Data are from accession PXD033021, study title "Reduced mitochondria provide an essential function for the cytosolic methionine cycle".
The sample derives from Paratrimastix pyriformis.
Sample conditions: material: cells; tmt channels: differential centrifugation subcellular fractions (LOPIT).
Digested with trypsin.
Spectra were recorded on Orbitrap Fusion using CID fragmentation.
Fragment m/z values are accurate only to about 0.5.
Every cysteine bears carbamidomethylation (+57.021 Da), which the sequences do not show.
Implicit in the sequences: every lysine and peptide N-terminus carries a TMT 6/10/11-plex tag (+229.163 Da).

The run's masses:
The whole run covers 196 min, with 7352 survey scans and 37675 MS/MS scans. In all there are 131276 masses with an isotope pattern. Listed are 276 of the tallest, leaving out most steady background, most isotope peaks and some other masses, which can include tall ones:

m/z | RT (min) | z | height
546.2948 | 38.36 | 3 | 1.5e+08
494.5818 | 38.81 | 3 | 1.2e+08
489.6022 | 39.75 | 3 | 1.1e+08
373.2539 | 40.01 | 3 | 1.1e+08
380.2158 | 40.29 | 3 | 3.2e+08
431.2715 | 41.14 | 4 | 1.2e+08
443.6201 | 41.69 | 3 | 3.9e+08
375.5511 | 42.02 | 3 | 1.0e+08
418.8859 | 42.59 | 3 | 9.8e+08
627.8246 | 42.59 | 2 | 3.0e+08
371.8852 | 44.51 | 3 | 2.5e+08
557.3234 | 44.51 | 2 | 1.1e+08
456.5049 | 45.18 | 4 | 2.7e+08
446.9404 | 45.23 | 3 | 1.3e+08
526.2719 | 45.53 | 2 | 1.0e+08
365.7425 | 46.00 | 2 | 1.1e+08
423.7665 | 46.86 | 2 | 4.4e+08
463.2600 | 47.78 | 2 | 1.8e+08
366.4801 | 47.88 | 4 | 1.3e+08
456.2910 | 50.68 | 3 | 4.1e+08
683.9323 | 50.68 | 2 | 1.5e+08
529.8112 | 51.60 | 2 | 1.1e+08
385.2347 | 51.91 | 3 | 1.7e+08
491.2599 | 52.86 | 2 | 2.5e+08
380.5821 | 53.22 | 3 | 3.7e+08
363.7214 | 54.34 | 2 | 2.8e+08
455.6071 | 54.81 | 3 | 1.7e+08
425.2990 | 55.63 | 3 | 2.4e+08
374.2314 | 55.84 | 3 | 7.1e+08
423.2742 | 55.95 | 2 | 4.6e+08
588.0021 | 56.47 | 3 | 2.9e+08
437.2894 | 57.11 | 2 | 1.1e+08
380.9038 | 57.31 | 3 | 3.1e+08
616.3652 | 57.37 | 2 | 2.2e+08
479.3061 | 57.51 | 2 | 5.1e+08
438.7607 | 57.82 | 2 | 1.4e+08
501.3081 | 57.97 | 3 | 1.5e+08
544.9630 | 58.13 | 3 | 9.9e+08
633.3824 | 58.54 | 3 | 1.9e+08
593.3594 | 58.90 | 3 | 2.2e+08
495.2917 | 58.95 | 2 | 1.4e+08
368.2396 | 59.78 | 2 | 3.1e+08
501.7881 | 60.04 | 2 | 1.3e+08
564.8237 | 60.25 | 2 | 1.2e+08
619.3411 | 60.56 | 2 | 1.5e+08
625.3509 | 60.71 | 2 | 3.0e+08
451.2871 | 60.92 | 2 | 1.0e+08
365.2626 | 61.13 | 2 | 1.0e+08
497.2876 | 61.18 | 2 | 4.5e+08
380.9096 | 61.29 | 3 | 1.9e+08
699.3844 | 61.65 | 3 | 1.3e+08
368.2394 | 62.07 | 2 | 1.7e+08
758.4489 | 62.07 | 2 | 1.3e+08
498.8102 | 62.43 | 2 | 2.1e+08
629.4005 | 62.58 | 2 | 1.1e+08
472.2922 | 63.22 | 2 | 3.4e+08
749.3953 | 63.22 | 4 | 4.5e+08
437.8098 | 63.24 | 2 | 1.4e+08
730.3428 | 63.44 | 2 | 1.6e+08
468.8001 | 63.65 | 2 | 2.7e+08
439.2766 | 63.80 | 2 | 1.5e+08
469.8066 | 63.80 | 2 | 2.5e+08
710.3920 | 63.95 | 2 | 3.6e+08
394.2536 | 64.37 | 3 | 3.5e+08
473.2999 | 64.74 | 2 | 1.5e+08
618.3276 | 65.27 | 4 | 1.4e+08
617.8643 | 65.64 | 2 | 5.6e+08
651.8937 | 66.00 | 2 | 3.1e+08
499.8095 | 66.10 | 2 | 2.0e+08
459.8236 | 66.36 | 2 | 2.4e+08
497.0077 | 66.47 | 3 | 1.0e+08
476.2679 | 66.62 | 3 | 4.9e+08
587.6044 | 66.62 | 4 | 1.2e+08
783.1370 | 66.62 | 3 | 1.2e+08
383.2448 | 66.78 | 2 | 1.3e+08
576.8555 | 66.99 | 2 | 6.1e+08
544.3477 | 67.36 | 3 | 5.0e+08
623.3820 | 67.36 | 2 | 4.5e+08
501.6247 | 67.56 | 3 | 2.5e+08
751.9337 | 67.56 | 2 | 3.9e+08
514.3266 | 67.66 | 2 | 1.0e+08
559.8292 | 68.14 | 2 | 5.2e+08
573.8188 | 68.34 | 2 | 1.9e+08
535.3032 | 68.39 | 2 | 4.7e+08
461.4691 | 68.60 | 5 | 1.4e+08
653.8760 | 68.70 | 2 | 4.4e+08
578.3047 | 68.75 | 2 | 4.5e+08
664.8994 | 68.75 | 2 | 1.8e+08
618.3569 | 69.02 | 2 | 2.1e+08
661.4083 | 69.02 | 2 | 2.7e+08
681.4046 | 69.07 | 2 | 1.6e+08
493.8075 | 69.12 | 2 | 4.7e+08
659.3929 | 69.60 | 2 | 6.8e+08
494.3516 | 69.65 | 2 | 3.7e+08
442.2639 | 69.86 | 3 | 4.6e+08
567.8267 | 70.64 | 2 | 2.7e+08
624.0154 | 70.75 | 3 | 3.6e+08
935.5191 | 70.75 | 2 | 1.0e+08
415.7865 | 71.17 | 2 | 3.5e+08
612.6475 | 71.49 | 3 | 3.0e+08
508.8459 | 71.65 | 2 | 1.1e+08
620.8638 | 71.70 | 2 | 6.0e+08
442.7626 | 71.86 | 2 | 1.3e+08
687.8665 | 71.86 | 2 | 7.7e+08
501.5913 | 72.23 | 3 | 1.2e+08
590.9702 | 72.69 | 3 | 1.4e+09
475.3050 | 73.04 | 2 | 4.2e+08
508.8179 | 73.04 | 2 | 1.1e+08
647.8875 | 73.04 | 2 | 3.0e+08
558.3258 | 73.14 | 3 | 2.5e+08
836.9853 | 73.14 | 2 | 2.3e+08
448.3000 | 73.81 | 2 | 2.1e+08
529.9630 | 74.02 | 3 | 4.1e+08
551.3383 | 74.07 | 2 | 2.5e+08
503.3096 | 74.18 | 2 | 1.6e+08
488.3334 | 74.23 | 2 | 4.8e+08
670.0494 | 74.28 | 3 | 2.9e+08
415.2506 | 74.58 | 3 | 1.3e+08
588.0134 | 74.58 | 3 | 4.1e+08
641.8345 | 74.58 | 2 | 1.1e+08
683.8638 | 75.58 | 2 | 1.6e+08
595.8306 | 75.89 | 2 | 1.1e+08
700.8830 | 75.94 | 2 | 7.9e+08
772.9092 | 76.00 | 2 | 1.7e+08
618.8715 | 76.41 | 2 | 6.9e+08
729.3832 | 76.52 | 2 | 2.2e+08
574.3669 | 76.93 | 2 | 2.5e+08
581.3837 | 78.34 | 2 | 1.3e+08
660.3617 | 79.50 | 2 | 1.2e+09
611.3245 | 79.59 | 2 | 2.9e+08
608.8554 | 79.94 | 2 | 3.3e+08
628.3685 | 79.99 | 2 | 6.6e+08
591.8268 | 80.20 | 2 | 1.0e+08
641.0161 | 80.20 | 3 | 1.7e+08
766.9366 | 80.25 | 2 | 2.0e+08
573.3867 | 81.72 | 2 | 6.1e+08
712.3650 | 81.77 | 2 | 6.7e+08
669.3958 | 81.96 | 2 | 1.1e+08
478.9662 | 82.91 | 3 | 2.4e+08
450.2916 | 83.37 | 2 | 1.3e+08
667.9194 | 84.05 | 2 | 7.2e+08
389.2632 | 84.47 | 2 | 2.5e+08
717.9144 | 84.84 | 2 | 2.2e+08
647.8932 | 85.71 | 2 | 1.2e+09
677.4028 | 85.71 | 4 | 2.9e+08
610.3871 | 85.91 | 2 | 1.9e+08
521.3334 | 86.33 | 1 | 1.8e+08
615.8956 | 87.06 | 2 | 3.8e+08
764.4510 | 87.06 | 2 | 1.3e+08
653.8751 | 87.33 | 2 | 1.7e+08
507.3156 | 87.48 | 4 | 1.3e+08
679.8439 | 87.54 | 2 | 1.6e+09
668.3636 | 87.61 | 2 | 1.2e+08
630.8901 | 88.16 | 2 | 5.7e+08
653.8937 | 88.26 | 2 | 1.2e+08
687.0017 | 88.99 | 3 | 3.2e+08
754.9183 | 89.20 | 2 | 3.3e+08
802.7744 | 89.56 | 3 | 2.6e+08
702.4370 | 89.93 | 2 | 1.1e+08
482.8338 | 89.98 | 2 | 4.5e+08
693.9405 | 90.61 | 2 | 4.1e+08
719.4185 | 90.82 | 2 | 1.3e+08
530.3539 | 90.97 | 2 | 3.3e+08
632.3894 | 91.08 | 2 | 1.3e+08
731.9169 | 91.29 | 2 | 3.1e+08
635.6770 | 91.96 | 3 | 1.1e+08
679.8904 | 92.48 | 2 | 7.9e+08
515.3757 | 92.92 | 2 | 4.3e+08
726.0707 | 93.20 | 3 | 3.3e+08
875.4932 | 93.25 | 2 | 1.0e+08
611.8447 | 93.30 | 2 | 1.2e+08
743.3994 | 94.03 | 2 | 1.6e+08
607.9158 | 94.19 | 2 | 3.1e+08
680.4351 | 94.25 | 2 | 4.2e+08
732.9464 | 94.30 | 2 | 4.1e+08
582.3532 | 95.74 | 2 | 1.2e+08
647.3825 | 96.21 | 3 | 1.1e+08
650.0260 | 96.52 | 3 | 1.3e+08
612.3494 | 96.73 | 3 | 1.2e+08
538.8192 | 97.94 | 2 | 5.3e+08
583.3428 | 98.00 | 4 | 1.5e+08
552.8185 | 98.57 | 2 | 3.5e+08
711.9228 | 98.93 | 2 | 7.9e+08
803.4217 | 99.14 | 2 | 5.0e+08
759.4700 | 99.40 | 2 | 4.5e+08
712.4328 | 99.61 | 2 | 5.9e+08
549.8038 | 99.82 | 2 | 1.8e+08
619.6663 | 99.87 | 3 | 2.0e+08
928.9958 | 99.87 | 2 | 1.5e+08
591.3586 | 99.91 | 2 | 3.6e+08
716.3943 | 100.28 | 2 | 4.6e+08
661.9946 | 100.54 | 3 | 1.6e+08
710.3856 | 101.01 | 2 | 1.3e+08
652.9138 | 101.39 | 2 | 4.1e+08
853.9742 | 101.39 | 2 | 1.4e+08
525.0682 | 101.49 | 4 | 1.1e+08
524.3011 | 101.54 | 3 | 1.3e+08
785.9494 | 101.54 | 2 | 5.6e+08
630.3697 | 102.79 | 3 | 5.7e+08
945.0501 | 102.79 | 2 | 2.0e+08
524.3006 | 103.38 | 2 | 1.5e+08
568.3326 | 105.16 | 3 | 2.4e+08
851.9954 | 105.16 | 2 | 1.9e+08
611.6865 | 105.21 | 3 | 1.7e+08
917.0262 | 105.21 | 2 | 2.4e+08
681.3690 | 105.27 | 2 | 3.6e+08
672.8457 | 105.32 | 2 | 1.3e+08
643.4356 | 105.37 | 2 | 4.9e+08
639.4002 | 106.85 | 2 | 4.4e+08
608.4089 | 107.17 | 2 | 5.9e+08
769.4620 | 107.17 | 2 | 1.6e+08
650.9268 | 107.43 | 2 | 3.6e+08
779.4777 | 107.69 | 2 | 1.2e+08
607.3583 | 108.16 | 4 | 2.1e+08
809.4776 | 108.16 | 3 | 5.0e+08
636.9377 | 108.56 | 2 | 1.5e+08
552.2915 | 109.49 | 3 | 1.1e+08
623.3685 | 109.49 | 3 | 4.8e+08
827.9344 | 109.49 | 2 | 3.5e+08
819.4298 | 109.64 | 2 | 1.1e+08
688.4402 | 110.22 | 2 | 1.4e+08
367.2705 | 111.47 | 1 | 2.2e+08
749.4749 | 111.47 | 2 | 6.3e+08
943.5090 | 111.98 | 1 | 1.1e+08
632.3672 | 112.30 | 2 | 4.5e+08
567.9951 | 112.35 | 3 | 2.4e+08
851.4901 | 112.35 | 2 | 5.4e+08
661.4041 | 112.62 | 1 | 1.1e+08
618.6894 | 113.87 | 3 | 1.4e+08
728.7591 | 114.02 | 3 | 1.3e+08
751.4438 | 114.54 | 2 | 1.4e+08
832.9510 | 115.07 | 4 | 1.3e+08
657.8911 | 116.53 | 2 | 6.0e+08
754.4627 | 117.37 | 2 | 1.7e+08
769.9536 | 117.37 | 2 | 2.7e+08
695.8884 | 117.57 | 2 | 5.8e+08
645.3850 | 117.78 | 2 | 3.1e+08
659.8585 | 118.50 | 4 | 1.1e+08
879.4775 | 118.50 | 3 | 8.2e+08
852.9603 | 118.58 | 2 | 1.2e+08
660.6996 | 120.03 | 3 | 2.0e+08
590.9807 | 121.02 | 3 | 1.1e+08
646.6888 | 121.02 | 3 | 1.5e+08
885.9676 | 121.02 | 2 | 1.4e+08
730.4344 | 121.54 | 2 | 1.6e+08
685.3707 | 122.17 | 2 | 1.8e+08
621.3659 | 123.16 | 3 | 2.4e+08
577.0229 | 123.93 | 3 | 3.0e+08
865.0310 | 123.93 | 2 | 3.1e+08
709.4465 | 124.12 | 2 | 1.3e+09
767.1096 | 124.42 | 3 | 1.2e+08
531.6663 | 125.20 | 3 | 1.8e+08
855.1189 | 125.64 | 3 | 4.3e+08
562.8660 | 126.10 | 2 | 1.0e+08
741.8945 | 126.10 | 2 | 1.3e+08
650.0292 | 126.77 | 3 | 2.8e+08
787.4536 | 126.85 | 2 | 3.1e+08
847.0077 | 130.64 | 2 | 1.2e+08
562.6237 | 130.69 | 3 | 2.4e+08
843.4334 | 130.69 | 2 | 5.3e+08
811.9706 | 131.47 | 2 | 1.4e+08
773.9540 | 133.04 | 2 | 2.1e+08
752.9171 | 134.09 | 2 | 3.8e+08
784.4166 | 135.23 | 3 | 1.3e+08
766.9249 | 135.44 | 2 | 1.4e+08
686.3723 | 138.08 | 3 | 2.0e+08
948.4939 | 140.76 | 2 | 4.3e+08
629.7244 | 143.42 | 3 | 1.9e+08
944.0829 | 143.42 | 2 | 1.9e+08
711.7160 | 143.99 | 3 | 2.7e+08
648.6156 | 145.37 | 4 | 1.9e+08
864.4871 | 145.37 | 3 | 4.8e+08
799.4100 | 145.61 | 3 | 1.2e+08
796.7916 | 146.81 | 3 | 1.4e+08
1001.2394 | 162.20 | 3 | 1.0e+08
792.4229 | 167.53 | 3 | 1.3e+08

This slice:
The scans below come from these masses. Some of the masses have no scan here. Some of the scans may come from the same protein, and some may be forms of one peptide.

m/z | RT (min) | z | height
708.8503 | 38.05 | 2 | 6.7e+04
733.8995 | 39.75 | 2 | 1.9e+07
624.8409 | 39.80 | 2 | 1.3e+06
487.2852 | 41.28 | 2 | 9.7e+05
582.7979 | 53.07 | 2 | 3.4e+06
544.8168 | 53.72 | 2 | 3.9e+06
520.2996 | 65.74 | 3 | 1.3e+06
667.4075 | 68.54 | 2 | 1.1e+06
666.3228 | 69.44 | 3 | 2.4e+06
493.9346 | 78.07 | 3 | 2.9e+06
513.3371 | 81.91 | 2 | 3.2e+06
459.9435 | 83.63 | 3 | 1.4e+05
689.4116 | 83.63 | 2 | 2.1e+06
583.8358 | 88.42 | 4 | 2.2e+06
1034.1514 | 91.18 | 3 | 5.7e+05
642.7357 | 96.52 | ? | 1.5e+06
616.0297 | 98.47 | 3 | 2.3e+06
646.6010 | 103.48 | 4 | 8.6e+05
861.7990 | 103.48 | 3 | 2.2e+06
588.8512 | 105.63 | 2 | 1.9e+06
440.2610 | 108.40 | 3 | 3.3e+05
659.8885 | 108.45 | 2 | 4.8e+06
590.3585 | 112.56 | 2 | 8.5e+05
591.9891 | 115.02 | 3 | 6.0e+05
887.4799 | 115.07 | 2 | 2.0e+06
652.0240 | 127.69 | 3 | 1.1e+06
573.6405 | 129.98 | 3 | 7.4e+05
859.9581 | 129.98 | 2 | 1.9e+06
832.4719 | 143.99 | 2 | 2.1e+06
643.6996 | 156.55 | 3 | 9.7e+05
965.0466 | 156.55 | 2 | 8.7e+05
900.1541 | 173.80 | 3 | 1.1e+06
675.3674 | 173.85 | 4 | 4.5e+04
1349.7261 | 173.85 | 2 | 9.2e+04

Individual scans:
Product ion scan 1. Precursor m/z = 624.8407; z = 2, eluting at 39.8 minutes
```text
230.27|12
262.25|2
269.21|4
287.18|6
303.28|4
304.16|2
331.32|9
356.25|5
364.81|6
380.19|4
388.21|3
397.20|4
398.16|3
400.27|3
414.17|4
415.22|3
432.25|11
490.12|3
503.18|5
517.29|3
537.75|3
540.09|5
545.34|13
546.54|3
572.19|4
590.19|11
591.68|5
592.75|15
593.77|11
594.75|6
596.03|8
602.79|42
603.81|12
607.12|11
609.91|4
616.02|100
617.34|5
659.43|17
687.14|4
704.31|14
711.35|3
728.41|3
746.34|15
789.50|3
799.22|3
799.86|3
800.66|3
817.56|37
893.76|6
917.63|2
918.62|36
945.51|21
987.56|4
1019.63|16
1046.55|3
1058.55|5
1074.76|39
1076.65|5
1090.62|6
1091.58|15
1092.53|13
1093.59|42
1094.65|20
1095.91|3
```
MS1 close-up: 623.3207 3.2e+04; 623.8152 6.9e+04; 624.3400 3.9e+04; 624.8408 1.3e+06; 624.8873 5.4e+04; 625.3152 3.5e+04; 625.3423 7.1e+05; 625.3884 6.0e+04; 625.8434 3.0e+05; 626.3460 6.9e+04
Best match: TTLNSAQER
Confidence in the match: 99%
Assigned peaks:
mz,ion
303.28,a1
331.32,b1
432.25,y3 or b2
503.18,y4
517.29,a3
545.34,b3
546.54,b3 isotope
590.19,y5
616.02,prec-H2O++
659.43,b4
704.31,y6
728.41,b5-H2O
746.34,b5
789.50,a6
817.56,y7 or b6
918.62,y8
945.51,b7
1046.55,a8
1074.76,b8

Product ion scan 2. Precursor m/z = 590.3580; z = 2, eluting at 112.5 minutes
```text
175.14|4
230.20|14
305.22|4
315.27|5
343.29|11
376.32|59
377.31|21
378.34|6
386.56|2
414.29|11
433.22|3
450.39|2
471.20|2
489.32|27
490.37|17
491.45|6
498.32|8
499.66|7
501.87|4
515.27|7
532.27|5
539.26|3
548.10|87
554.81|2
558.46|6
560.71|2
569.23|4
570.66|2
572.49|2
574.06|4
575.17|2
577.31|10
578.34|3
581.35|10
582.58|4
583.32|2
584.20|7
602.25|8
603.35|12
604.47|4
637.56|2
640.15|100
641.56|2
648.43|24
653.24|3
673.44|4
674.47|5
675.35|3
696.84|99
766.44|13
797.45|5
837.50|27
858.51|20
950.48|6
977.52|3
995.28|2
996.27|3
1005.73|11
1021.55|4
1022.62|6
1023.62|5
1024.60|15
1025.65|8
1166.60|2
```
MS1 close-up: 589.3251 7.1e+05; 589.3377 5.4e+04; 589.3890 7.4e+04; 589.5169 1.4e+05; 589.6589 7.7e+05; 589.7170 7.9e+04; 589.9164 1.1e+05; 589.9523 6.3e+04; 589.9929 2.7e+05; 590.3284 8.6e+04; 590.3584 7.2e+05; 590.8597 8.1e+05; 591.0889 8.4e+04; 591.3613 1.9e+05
Best match: LAYAPLFR
Confidence in the match: 99%
Assigned peaks:
mz,ion
175.14,y1
305.22,y2-NH3
315.27,a1
343.29,b1
414.29,b2
515.27,y4-NH3
532.27,y4
577.31,b3
578.34,b3 isotope
581.35,prec-H2O++
603.35,y5
604.47,y5 isotope
648.43,b4
766.44,y6
837.50,y7
858.51,b6
1005.73,b7

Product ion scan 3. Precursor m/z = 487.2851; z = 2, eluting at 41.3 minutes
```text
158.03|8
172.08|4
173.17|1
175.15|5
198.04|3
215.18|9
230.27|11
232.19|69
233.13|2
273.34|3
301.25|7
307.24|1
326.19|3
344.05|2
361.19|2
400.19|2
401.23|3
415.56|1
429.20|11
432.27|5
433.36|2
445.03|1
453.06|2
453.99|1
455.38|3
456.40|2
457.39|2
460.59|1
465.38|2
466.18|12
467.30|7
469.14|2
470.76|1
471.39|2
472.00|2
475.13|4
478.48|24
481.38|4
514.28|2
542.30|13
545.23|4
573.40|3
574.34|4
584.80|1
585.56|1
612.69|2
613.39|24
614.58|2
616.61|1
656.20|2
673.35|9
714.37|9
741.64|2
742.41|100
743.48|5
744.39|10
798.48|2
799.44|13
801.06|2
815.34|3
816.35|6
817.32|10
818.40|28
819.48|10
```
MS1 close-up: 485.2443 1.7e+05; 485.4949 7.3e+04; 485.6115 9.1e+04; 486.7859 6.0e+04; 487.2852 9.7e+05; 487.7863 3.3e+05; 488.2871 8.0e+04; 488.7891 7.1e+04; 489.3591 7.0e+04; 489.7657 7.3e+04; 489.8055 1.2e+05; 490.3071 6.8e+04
Best match: AQLAEGR
Confidence in the match: 95%
Assigned peaks:
mz,ion
158.03,y1-NH3
175.15,y1
215.18,y2-NH3
232.19,y2
301.25,b1
401.23,a2
429.20,b2
432.27,y4
433.36,y4 isotope
478.48,prec-H2O++
542.30,b3
545.23,y5
613.39,b4
614.58,b4 isotope
673.35,y6
714.37,a5
742.41,b5
743.48,b5 isotope
799.44,b6

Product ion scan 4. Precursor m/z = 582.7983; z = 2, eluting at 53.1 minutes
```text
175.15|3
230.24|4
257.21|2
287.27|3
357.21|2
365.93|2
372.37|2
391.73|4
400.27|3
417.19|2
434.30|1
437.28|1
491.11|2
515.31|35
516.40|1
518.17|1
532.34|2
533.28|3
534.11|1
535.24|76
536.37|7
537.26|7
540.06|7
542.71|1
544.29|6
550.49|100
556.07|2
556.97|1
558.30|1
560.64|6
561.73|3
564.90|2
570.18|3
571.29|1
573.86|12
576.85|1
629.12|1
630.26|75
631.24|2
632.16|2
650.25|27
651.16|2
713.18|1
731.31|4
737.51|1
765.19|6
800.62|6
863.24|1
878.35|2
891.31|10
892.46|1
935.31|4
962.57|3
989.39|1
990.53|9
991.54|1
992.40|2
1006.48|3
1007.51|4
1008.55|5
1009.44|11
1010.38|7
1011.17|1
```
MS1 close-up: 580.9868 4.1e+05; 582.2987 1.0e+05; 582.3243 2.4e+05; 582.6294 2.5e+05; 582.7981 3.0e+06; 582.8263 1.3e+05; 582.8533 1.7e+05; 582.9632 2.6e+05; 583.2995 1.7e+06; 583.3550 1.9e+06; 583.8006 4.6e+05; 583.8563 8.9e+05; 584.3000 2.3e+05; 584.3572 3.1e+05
Best match: GIDDTCVR
Confidence in the match: 99%
Assigned peaks:
mz,ion
175.15,y1
287.27,b1
372.37,a2
400.27,b2
515.31,b3
516.40,b3 isotope
535.24,y4
536.37,y4 isotope
573.86,prec-H2O++
630.26,b4
631.24,b4 isotope
632.16,y5-H2O
650.25,y5
651.16,y5 isotope
731.31,b5
765.19,y6
891.31,b6
892.46,b6 isotope
990.53,b7
991.54,b7 isotope

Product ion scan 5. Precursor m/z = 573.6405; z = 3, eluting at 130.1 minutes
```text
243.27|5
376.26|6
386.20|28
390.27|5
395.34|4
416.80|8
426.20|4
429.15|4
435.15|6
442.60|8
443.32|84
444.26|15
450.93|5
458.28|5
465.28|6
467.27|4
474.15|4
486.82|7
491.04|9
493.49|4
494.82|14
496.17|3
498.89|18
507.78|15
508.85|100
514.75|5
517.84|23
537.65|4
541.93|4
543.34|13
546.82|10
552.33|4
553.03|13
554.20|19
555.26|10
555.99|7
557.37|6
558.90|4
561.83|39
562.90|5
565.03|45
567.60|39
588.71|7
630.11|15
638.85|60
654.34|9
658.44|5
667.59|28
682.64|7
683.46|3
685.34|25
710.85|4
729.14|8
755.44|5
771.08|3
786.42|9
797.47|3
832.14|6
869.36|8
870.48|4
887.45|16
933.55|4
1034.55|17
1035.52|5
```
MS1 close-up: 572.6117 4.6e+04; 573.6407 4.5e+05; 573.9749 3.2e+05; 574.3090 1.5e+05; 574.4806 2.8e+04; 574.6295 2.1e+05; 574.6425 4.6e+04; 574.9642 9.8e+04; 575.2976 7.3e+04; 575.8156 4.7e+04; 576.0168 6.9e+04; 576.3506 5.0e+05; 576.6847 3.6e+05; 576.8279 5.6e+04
Best match: ALEWGTFLEGPNR
Confidence in the match: 99%
Assigned peaks:
mz,ion
386.20,y3
416.80,y7++
426.20,y4-NH3
443.32,y4
467.27,y8++
508.85,b7-H2O++
517.84,b7++
543.34,b3
554.20,y5-H2O
567.60,prec-H2O+++
588.71,y10++
630.11,b9-H2O++
638.85,b9++
667.59,b10++
685.34,y6
786.42,b5
887.45,b6
933.55,y8
1034.55,b7
1035.52,b7 isotope

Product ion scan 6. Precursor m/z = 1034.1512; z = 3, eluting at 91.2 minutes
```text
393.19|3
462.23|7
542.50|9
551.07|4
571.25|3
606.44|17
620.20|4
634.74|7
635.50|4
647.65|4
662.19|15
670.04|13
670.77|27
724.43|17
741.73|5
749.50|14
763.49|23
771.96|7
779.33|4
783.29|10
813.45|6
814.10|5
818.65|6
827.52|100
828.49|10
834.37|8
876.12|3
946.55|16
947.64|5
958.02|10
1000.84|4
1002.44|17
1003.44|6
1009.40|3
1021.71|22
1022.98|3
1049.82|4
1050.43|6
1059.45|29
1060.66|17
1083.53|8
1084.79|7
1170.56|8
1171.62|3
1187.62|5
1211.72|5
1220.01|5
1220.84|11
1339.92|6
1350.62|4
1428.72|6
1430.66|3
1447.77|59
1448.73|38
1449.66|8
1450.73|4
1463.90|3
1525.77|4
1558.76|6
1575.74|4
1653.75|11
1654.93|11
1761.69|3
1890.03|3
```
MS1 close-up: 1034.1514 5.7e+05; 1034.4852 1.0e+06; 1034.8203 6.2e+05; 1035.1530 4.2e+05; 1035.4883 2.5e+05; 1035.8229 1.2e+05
Best match: YVQYYHQGAWQPYQGPAGDAESEAR
Confidence in the match: 99%
Assigned peaks:
mz,ion
393.19,b1
462.23,y4
542.50,b6++
606.44,b7++
620.20,b3
634.74,b8++
662.19,y6
670.77,b9++
724.43,y14++
763.49,b10++
779.33,y15-H2O++
783.29,b4
827.52,b11++
834.37,y8
876.12,b12++
946.55,b5
947.64,b5 isotope
1002.44,y10
1003.44,y10 isotope
1009.40,y19++
1021.71,b14++
1059.45,y11
1083.53,b6
1170.56,y12-NH3
1171.62,y12-NH3 isotope
1187.62,y12
1220.01,b19++
1350.62,y13
1430.66,y14-NH3
1447.77,y14
1448.73,y14 isotope
1463.90,b24++
1525.77,b10
1575.74,y15
1653.75,b11
1654.93,b11 isotope
1761.69,y16

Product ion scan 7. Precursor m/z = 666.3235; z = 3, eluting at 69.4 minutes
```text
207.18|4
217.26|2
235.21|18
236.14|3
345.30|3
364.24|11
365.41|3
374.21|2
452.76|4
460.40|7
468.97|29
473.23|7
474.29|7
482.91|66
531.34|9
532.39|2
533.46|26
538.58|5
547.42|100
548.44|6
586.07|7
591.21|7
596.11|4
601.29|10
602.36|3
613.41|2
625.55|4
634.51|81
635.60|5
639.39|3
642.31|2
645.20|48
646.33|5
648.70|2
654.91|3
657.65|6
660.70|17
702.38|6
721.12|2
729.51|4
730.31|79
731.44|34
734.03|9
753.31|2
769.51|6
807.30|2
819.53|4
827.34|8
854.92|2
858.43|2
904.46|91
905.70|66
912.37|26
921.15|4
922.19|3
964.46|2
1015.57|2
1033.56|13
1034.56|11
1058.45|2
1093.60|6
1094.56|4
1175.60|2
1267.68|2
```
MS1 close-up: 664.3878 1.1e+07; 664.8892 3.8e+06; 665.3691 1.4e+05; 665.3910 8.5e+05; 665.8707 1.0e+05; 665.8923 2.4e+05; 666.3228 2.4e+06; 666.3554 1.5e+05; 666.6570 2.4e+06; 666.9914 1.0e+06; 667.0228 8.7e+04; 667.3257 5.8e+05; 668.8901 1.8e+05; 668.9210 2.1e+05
Best match: DGAQEPHEPFEAVADR
Confidence in the match: 99%
Assigned peaks:
mz,ion
345.30,b1
374.21,a2
452.76,y8++
460.40,y4
473.23,b3
482.91,b7++
531.34,y5
532.39,y5 isotope
547.42,b8++
586.07,y10++
596.11,b9++
601.29,b4
602.36,b4 isotope
634.51,y11++
702.38,a5
730.31,b5
731.44,b5 isotope
734.03,b11++
769.51,b12++
827.34,b6
904.46,y8
912.37,b15++
964.46,b7
1015.57,y9-H2O
1033.56,y9
1093.60,b8
1094.56,b8 isotope
1267.68,y11

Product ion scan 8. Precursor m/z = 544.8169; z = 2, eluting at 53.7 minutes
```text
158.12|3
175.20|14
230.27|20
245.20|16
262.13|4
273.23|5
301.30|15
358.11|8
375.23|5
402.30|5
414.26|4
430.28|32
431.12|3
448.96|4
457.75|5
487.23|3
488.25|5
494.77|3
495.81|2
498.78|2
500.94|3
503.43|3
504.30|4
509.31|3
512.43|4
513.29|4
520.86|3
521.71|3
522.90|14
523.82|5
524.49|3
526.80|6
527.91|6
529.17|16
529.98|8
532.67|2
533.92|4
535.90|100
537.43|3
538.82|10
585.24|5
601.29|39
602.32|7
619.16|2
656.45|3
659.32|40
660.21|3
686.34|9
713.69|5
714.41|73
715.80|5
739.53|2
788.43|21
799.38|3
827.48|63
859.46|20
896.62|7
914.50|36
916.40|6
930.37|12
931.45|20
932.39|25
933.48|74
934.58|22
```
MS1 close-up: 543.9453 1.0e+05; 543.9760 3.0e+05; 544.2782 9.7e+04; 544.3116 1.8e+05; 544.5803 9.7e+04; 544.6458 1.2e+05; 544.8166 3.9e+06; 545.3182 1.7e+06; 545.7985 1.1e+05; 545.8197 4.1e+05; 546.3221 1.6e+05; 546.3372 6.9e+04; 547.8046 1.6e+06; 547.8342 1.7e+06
Best match: AEGNIISR
Confidence in the match: 99%
Assigned peaks:
mz,ion
158.12,y1-NH3
175.20,y1
262.13,y2
273.23,a1
301.30,b1
375.23,y3
402.30,a2
430.28,b2
431.12,b2 isotope
487.23,b3
488.25,y4
535.90,prec-H2O++
601.29,b4
659.32,y6
660.21,y6 isotope
714.41,b5
788.43,y7
827.48,b6
914.50,b7

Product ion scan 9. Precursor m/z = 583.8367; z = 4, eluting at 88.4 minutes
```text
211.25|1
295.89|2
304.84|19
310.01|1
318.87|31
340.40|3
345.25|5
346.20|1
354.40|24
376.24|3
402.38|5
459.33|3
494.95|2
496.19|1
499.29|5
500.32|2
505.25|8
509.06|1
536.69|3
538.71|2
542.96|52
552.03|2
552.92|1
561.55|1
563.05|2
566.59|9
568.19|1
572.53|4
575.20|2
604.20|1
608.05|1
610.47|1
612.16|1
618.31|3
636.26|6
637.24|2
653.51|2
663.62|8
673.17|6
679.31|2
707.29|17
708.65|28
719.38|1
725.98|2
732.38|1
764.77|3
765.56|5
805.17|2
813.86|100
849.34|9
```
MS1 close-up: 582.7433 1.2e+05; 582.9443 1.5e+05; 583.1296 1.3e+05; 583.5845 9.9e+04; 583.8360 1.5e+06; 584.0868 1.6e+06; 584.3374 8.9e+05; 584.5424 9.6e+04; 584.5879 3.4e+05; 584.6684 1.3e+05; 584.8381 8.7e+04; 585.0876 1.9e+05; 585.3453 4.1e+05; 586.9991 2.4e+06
Best match: DGPHAPLAMRPQLTLEK
Confidence in the match: 99%
Assigned peaks:
mz,ion
318.87,b4++
345.25,b1
354.40,b5++
376.24,y1
459.33,b7++
499.29,b3
500.32,b3 isotope
505.25,y2
542.96,y12+++
566.59,y13+++ or b14-H2O+++
636.26,b4
637.24,b4 isotope
663.62,y16+++
679.31,a5
707.29,b5
708.65,y10++
764.77,y11++
813.86,y12++

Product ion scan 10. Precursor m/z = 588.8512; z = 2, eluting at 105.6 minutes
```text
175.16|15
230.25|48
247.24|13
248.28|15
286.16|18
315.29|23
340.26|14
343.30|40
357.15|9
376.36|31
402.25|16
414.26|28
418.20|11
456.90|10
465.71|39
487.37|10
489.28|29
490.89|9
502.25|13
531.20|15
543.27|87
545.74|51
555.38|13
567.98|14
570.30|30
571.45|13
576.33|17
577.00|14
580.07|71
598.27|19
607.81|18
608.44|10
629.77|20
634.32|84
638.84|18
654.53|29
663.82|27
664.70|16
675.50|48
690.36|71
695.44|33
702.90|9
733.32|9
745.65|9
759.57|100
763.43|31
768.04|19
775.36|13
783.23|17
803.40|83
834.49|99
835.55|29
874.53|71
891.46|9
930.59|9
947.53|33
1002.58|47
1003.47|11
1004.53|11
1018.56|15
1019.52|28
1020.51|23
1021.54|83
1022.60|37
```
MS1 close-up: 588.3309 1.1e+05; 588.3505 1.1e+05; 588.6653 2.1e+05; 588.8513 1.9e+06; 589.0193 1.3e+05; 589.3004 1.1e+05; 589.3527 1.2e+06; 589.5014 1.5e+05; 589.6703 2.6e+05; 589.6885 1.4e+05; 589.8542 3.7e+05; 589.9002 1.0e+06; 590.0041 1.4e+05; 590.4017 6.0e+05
Best match: LAEFLAQR
Confidence in the match: 99%
Assigned peaks:
mz,ion
175.16,y1
286.16,y2-NH3
315.29,a1
343.30,b1
357.15,y3-NH3
414.26,b2
487.37,y4
543.27,b3
580.07,prec-H2O++
634.32,y5
690.36,b4
763.43,y6
803.40,b5
834.49,y7
835.55,y7 isotope
874.53,b6
1002.58,b7
1003.47,b7 isotope

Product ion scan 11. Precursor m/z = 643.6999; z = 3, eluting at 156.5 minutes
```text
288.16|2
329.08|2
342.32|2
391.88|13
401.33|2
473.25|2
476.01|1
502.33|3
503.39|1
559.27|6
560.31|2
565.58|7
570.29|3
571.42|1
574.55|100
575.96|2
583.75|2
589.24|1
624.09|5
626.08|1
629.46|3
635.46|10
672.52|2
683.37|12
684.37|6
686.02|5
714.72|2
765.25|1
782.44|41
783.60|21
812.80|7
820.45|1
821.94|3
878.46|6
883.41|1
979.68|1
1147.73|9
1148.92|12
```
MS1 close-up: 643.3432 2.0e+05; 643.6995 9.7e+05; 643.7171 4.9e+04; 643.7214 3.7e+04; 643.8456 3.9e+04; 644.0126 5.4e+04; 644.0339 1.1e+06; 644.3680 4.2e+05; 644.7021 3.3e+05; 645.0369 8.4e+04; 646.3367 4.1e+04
Best match: GADPLVPACFIGTILR
Confidence in the match: 99%
Assigned peaks:
mz,ion
288.16,y2
342.32,b5++
391.88,b6++
473.25,b3
502.33,y4
503.39,y4 isotope
559.27,y5
560.31,y5 isotope
570.29,b4
571.42,b4 isotope
574.55,y10++
624.09,y11++
629.46,b10++
672.52,y6
683.37,b5
684.37,b5 isotope
686.02,b11++
782.44,b6
783.60,b6 isotope
878.46,b15++
1147.73,y10

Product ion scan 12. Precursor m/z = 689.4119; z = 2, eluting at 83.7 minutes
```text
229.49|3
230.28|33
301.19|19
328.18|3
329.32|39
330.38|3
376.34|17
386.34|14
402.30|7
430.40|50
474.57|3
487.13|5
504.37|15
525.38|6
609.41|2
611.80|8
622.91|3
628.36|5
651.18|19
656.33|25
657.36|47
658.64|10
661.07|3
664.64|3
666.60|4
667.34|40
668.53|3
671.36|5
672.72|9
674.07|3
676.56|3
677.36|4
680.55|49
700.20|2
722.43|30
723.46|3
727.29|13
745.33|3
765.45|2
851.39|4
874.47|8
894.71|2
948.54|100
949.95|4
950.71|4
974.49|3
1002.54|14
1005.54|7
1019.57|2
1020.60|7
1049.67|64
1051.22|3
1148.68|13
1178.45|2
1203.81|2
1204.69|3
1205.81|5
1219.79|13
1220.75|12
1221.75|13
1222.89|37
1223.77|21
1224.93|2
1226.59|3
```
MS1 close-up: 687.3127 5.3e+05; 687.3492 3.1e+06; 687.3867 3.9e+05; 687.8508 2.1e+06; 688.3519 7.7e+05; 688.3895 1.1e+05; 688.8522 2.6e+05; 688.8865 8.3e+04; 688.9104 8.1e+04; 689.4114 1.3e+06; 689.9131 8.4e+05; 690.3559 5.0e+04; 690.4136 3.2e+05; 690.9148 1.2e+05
Best match: VTPEAFQK
Confidence in the match: 99%
Assigned peaks:
mz,ion
301.19,a1
329.32,b1
376.34,y1
402.30,a2
430.40,b2
504.37,y2
525.38,y7++
628.36,a4
651.18,y3
656.33,b4
680.55,prec-H2O++
722.43,y4
723.46,y4 isotope
727.29,b5
851.39,y5
874.47,b6
948.54,y6
1002.54,b7
1049.67,y7

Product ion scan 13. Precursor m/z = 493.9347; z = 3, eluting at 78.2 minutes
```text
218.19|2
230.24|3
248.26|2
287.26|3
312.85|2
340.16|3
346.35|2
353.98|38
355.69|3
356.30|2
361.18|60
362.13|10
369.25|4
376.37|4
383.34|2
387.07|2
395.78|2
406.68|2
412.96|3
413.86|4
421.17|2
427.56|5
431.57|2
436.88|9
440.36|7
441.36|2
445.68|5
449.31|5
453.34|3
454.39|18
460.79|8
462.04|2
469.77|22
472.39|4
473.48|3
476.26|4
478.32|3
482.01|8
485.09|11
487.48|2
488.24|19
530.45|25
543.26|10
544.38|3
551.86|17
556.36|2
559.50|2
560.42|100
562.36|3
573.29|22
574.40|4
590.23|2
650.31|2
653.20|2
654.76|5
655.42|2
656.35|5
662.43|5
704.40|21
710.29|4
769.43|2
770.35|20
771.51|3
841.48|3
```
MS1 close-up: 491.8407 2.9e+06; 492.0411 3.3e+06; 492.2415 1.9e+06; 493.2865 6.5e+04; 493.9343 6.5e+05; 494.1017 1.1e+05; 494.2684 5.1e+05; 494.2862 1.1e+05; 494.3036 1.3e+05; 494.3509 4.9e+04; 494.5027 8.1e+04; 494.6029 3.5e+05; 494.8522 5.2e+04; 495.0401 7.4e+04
Best match: LAEINHPDWR
Confidence in the match: 95%
Assigned peaks:
mz,ion
355.69,y5++
361.18,y2
362.13,y2 isotope
454.39,b6++
476.26,y3
488.24,prec-H2O+++
543.26,b3
544.38,b3 isotope
560.42,b8++
573.29,y4
574.40,y4 isotope
656.35,b4
710.29,y5
770.35,b5
771.51,b5 isotope

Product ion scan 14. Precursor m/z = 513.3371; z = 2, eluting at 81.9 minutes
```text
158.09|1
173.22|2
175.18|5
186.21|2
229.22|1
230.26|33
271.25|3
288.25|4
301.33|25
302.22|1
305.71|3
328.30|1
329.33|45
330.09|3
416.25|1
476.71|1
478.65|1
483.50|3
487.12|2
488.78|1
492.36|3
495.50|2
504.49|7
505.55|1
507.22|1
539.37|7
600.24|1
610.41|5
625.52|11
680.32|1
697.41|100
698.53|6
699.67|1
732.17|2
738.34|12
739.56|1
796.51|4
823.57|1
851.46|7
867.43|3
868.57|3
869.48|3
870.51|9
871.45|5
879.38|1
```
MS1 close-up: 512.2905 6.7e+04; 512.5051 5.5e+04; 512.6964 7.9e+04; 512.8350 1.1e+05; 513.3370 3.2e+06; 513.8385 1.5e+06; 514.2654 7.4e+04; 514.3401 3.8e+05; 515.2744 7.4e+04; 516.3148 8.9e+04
Best match: VPIAQLR
Confidence in the match: 99%
Assigned peaks:
mz,ion
175.18,y1
271.25,y2-NH3
288.25,y2
301.33,a1
329.33,b1
504.49,prec-H2O++
539.37,b3
610.41,b4
697.41,y6
698.53,y6 isotope
738.34,b5
851.46,b6

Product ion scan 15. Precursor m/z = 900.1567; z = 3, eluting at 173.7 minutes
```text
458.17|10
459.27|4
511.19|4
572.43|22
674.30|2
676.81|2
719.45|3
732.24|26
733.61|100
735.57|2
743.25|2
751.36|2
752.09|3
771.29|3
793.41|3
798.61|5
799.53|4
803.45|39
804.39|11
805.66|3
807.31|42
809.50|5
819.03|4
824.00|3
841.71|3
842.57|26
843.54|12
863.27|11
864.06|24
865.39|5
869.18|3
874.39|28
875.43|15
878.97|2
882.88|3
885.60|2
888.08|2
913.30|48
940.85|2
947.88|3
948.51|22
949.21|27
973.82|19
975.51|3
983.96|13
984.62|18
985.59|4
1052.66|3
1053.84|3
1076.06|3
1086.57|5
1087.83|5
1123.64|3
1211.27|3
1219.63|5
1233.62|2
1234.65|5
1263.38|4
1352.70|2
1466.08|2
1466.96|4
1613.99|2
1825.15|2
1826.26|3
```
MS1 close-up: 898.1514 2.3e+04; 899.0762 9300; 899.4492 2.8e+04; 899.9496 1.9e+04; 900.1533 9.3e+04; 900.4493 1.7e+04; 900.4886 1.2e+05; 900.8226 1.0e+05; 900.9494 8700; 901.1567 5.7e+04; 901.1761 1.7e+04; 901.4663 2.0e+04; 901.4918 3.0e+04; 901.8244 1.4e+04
Best match: ILDDGVPLADNLFLVAACNPVSR
Confidence in the match: 99%
Assigned peaks:
mz,ion
458.17,y4
459.27,y4 isotope
572.43,y5
676.81,b11++
732.24,y6
733.61,b12++
743.25,b5
803.45,y7
804.39,y7 isotope
807.31,b13++
824.00,y15++
842.57,b6
843.54,b6 isotope
863.27,b14++
874.39,y8
875.43,y8 isotope
913.30,b15++
948.51,b16++
973.82,y9
983.96,b17++
1052.66,b8
1086.57,y10
1123.64,b9
1233.62,y11
1352.70,b11
1825.15,b15
1826.26,b15 isotope

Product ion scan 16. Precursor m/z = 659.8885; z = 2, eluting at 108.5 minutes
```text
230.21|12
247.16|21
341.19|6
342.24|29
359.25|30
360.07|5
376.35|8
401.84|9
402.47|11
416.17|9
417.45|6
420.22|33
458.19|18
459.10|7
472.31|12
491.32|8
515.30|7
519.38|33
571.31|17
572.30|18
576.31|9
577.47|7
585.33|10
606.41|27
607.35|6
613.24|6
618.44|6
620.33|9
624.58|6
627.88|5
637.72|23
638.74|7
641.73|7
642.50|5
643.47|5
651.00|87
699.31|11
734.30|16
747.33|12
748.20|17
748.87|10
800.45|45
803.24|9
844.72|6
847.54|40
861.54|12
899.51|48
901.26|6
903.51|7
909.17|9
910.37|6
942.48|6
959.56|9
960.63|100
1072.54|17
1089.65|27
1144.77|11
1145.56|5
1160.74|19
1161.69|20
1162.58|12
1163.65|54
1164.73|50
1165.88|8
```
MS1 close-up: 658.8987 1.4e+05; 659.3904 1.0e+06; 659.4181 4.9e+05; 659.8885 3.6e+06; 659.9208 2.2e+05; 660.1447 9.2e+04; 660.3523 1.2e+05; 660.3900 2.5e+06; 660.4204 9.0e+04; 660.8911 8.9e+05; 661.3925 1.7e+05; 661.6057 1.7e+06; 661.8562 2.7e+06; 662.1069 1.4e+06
Best match: ADGFLAGVLAR
Confidence in the match: 95%
Assigned peaks:
mz,ion
341.19,y3-H2O
342.24,y3-NH3
359.25,y3
360.07,y3 isotope
416.17,b2
458.19,y4
459.10,y4 isotope
515.30,y5
620.33,b4
651.00,prec-H2O++
699.31,y7
861.54,b7
903.51,y9
942.48,b8-H2O
960.63,b8
1144.77,b10

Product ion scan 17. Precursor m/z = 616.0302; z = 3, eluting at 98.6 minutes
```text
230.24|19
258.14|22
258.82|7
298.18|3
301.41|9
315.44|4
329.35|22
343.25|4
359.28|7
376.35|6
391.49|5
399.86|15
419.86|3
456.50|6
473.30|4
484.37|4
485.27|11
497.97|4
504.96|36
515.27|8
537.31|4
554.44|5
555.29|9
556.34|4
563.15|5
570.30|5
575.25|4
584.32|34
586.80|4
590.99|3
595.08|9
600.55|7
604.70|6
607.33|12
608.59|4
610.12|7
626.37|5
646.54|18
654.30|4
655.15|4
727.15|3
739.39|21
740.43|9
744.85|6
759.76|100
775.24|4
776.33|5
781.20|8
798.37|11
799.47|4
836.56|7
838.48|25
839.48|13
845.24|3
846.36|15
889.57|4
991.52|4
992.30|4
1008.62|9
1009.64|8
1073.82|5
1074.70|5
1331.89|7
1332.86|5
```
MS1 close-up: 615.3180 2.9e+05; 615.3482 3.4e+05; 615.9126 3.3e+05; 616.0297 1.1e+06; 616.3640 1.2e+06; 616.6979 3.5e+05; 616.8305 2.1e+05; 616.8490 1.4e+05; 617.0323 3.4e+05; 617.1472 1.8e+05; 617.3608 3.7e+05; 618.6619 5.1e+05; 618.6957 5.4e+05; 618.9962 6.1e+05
Best match: VPEALVPLPADRPSR
Confidence in the match: 99%
Assigned peaks:
mz,ion
258.14,y4++
329.35,b1
359.28,y3
399.86,y7++
504.96,y9++
515.27,y4
537.31,b3-H2O
554.44,y10++
555.29,b3
626.37,b4
646.54,y12++
739.39,b5
740.43,b5 isotope
759.76,y14++
798.37,y7
799.47,y7 isotope
836.56,b14++
838.48,b6
839.48,b6 isotope
991.52,y9-NH3
1008.62,y9
1331.89,b11
1332.86,b11 isotope

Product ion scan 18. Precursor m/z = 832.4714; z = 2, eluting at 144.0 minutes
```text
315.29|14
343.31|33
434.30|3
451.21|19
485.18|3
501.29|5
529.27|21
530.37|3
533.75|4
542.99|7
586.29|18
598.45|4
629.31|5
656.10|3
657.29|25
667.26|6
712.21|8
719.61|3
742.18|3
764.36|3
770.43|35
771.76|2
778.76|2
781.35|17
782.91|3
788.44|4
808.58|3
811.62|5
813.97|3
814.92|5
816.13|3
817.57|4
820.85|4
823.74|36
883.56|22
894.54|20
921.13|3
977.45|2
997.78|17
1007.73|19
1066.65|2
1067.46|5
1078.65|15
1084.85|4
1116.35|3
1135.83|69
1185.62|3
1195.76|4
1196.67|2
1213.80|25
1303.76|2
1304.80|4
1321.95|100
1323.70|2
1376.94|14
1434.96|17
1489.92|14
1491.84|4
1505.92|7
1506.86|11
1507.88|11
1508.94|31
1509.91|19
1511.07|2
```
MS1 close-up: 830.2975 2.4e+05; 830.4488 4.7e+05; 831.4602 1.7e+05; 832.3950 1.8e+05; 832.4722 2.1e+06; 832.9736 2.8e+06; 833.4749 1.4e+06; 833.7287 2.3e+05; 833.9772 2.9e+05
Best match: LWGALLNSEYLR
Confidence in the match: 99%
Assigned peaks:
mz,ion
315.29,a1
343.31,b1
434.30,y3-NH3
451.21,y3
501.29,a2
529.27,b2
530.37,b2 isotope
586.29,b3
629.31,a4
657.29,b4
667.26,y5
764.36,y6-NH3
770.43,b5
781.35,y6
823.74,prec-H2O++
883.56,b6
894.54,y7
997.78,b7
1007.73,y8
1066.65,b8-H2O
1078.65,y9
1084.85,b8
1135.83,y10
1195.76,b9-H2O
1213.80,b9
1303.76,y11-H2O
1304.80,y11-NH3
1321.95,y11
1376.94,b10
1489.92,b11

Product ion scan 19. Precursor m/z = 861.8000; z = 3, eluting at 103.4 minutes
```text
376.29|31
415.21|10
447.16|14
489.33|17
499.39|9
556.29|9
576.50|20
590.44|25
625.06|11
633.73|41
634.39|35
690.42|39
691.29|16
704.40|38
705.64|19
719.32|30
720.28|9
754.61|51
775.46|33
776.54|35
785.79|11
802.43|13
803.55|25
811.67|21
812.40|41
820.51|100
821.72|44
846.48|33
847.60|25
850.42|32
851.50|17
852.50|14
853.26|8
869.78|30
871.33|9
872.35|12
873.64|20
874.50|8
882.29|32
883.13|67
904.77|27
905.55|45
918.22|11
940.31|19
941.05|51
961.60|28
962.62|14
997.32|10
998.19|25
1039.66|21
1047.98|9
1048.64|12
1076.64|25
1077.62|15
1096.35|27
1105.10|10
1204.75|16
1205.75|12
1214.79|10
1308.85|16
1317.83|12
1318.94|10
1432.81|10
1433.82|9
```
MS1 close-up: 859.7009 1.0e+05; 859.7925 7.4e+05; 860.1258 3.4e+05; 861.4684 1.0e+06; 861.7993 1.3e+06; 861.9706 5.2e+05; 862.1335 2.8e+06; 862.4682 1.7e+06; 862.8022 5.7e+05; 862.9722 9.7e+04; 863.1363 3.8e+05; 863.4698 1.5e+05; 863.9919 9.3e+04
Best match: GVLGYTPPHDLQDDAANTIK
Confidence in the match: 99%
Assigned peaks:
mz,ion
376.29,y1
489.33,y2
499.39,b3
556.29,b4
576.50,b9++
590.44,y3
625.06,b10-H2O++
633.73,b10++
690.42,b11++
704.40,y4
719.32,b5
720.28,b5 isotope
754.61,b12++
775.46,y5
785.79,y12++
802.43,b6-H2O
812.40,b13++
820.51,b6
846.48,y6
869.78,b14++
873.64,y14-H2O++
882.29,y14++
961.60,y7
962.62,y7 isotope
1047.98,b18++
1076.64,y8
1077.62,y8 isotope
1204.75,y9
1205.75,y9 isotope
1317.83,y10
1318.94,y10 isotope
1432.81,y11
1433.82,y11 isotope

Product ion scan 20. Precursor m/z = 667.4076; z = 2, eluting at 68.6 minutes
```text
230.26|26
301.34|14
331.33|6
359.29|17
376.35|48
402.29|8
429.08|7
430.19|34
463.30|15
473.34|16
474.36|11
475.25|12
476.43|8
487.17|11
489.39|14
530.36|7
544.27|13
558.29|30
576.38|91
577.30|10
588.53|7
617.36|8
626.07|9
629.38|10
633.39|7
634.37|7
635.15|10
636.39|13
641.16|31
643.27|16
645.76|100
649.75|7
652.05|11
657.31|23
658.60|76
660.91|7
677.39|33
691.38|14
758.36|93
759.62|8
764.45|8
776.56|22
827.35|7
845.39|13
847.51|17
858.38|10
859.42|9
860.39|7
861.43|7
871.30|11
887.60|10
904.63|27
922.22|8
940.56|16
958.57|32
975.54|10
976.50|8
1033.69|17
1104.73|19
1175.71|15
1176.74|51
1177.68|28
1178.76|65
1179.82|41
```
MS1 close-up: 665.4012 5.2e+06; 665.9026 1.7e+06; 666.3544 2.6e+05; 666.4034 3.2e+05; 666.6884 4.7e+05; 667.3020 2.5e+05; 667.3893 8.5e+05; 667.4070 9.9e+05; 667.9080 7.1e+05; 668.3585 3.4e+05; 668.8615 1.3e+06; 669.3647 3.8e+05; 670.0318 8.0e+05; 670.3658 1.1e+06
Best match: AEQVTSIK
Confidence in the match: 99%
Assigned peaks:
mz,ion
301.34,b1
359.29,y1-NH3
376.35,y1
402.29,a2
430.19,b2
489.39,y2
530.36,a3
558.29,b3
576.38,y3
577.30,y3 isotope
629.38,a4
657.31,b4
658.60,prec-H2O++
677.39,y4
758.36,b5
776.56,y5
827.35,b6-H2O
845.39,b6
904.63,y6
940.56,b7-H2O
958.57,b7
1033.69,y7

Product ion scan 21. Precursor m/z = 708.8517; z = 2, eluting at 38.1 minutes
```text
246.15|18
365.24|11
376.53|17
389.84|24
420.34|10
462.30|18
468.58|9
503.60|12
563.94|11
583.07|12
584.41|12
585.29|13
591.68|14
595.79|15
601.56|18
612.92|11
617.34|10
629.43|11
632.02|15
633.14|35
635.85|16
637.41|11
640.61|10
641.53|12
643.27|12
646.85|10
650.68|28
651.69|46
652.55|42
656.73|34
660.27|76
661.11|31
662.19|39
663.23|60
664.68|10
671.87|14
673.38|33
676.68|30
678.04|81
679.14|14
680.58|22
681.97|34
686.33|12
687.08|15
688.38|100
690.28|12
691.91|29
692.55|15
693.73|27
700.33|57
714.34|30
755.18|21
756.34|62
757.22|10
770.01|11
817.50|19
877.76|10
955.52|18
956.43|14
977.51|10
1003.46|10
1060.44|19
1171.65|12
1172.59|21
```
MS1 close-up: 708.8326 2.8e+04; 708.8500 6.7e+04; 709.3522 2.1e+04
Best match: QGPAGDAESEAR
Confidence in the match: 45%
Other contenders: something else, 55%
Assigned peaks:
mz,ion
246.15,y2
462.30,y4
640.61,b5
662.19,y6
955.52,b8
956.43,b8 isotope
1171.65,b10

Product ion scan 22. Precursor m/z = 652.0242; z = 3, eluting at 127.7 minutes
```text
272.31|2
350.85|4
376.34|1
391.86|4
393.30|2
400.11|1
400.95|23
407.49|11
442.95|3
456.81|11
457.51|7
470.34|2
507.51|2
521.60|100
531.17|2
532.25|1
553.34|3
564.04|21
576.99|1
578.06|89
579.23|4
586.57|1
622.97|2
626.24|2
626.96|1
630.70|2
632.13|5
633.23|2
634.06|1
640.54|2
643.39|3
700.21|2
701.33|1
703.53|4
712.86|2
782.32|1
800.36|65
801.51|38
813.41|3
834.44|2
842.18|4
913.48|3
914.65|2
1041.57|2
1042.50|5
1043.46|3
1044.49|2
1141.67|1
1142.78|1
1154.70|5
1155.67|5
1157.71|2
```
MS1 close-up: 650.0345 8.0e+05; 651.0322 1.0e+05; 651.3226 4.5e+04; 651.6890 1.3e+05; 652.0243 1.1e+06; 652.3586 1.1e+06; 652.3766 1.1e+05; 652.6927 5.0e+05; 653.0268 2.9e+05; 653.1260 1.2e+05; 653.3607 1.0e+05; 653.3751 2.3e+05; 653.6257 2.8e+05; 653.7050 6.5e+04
Best match: WHFLVEIPATMQPR
Confidence in the match: 99%
Assigned peaks:
mz,ion
350.85,b3++
391.86,y7-H2O++
400.95,y7++
407.49,b4++
456.81,b5++
457.51,y8++
521.60,y9++ or b6++
531.17,y4
553.34,b2
578.06,b7++
632.13,y5
633.23,y5 isotope
800.36,y7
801.51,y7 isotope
813.41,b4
842.18,b12++
913.48,y8
914.65,y8 isotope
1042.50,y9
1043.46,y9 isotope
1154.70,b7

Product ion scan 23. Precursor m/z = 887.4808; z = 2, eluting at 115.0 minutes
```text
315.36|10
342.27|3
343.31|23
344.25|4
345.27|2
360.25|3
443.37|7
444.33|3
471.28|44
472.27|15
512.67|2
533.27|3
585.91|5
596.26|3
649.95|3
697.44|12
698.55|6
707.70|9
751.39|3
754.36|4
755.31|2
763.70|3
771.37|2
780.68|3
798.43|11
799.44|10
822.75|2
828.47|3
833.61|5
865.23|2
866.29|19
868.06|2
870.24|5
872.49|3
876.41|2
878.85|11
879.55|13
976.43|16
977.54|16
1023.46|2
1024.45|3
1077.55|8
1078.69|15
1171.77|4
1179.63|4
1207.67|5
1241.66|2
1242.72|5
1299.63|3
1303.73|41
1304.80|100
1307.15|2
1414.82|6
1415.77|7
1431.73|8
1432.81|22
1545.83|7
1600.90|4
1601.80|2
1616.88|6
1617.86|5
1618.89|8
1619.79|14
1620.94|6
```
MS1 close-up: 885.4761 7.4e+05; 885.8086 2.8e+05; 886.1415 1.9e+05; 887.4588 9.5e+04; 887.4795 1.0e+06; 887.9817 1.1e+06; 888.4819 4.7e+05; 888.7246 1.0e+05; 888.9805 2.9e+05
Best match: LQPETPQFAGMLGR
Confidence in the match: 99%
Assigned peaks:
mz,ion
315.36,a1
343.31,b1
443.37,a2
471.28,b2
472.27,b2 isotope
533.27,y5
697.44,b4
698.55,b4 isotope
751.39,y7
798.43,b5
878.85,prec-H2O++
879.55,y8
976.43,y9
1023.46,b7
1077.55,y10
1241.66,b9
1303.73,y12
1414.82,y13-NH3
1415.77,y13-NH3 isotope
1431.73,y13

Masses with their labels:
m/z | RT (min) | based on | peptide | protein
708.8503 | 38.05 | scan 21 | QGPAGDAESEAR (only a guess) | E3 ubiquitin-protein ligase (A0ABQ8UGX6), if the peptide is right
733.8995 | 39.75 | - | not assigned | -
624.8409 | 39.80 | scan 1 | TTLNSAQER | E3 ubiquitin-protein ligase (A0ABQ8UGX6)
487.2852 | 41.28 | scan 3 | AQLAEGR | E3 ubiquitin-protein ligase (A0ABQ8UGX6)
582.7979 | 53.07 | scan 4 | GIDDTCVR | E3 ubiquitin-protein ligase (A0ABQ8UGX6)
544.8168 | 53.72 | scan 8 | AEGNIISR | E3 ubiquitin-protein ligase (A0ABQ8UGX6)
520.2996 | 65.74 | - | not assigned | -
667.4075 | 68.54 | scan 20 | AEQVTSIK | E3 ubiquitin-protein ligase (A0ABQ8UGX6)
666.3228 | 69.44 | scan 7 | DGAQEPHEPFEAVADR | E3 ubiquitin-protein ligase (A0ABQ8UGX6)
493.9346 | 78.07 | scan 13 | LAEINHPDWR | E3 ubiquitin-protein ligase (A0ABQ8UGX6)
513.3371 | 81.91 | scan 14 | VPIAQLR | E3 ubiquitin-protein ligase (A0ABQ8UGX6)
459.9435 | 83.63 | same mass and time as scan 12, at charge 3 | VTPEAFQK | E3 ubiquitin-protein ligase (A0ABQ8UGX6)
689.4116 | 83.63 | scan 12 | VTPEAFQK | E3 ubiquitin-protein ligase (A0ABQ8UGX6)
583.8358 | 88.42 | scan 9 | DGPHAPLAMRPQLTLEK | E3 ubiquitin-protein ligase (A0ABQ8UGX6)
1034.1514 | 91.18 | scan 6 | YVQYYHQGAWQPYQGPAGDAESEAR | E3 ubiquitin-protein ligase (A0ABQ8UGX6)
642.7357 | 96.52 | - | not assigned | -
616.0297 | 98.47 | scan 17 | VPEALVPLPADRPSR | E3 ubiquitin-protein ligase (A0ABQ8UGX6)
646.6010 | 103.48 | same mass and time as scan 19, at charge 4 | GVLGYTPPHDLQDDAANTIK | E3 ubiquitin-protein ligase (A0ABQ8UGX6)
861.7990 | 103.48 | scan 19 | GVLGYTPPHDLQDDAANTIK | E3 ubiquitin-protein ligase (A0ABQ8UGX6)
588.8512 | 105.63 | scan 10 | LAEFLAQR | E3 ubiquitin-protein ligase (A0ABQ8UGX6)
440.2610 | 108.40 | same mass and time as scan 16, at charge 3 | ADGFLAGVLAR | E3 ubiquitin-protein ligase (A0ABQ8UGX6)
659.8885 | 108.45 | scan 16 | ADGFLAGVLAR | E3 ubiquitin-protein ligase (A0ABQ8UGX6)
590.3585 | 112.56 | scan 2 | LAYAPLFR | E3 ubiquitin-protein ligase (A0ABQ8UGX6)
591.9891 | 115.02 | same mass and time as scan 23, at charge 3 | LQPETPQFAGMLGR | E3 ubiquitin-protein ligase (A0ABQ8UGX6)
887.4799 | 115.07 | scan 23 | LQPETPQFAGMLGR | E3 ubiquitin-protein ligase (A0ABQ8UGX6)
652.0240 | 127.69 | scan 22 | WHFLVEIPATMQPR | E3 ubiquitin-protein ligase (A0ABQ8UGX6)
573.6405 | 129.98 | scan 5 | ALEWGTFLEGPNR | E3 ubiquitin-protein ligase (A0ABQ8UGX6)
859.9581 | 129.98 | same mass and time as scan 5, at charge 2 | ALEWGTFLEGPNR | E3 ubiquitin-protein ligase (A0ABQ8UGX6)
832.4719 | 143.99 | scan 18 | LWGALLNSEYLR | E3 ubiquitin-protein ligase (A0ABQ8UGX6)
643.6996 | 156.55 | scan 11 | GADPLVPACFIGTILR | E3 ubiquitin-protein ligase (A0ABQ8UGX6)
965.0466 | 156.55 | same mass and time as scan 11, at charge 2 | GADPLVPACFIGTILR | E3 ubiquitin-protein ligase (A0ABQ8UGX6)
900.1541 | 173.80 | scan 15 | ILDDGVPLADNLFLVAACNPVSR | E3 ubiquitin-protein ligase (A0ABQ8UGX6)
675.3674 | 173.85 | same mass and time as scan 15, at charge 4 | ILDDGVPLADNLFLVAACNPVSR | E3 ubiquitin-protein ligase (A0ABQ8UGX6)
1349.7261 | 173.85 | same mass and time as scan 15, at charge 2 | ILDDGVPLADNLFLVAACNPVSR | E3 ubiquitin-protein ligase (A0ABQ8UGX6)

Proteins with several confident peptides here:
- Scans 1, 2, 3, 4, 5, 6, 7, 8, 9, 10, 11, 12, 13, 14, 15, 16, 17, 18, 19, 20, 22 and 23: 22 peptides of E3 ubiquitin-protein ligase (PAPYR_5673, A0ABQ8UGX6). These scans cover residues 146-169, 366-375, 692-698, 1091-1104, 1689-1702, 2210-2217, 2339-2361, 2536-2552, 2791-2810, 2890-2902, 2977-2984, 3462-3469, 3823-3830, 4119-4125, 4470-4477, 4532-4540, 4742-4753, 5009-5024, 5634-5644, 5677-5691 and 5855-5879 of its 5991 residues. Scan 21 may belong here too.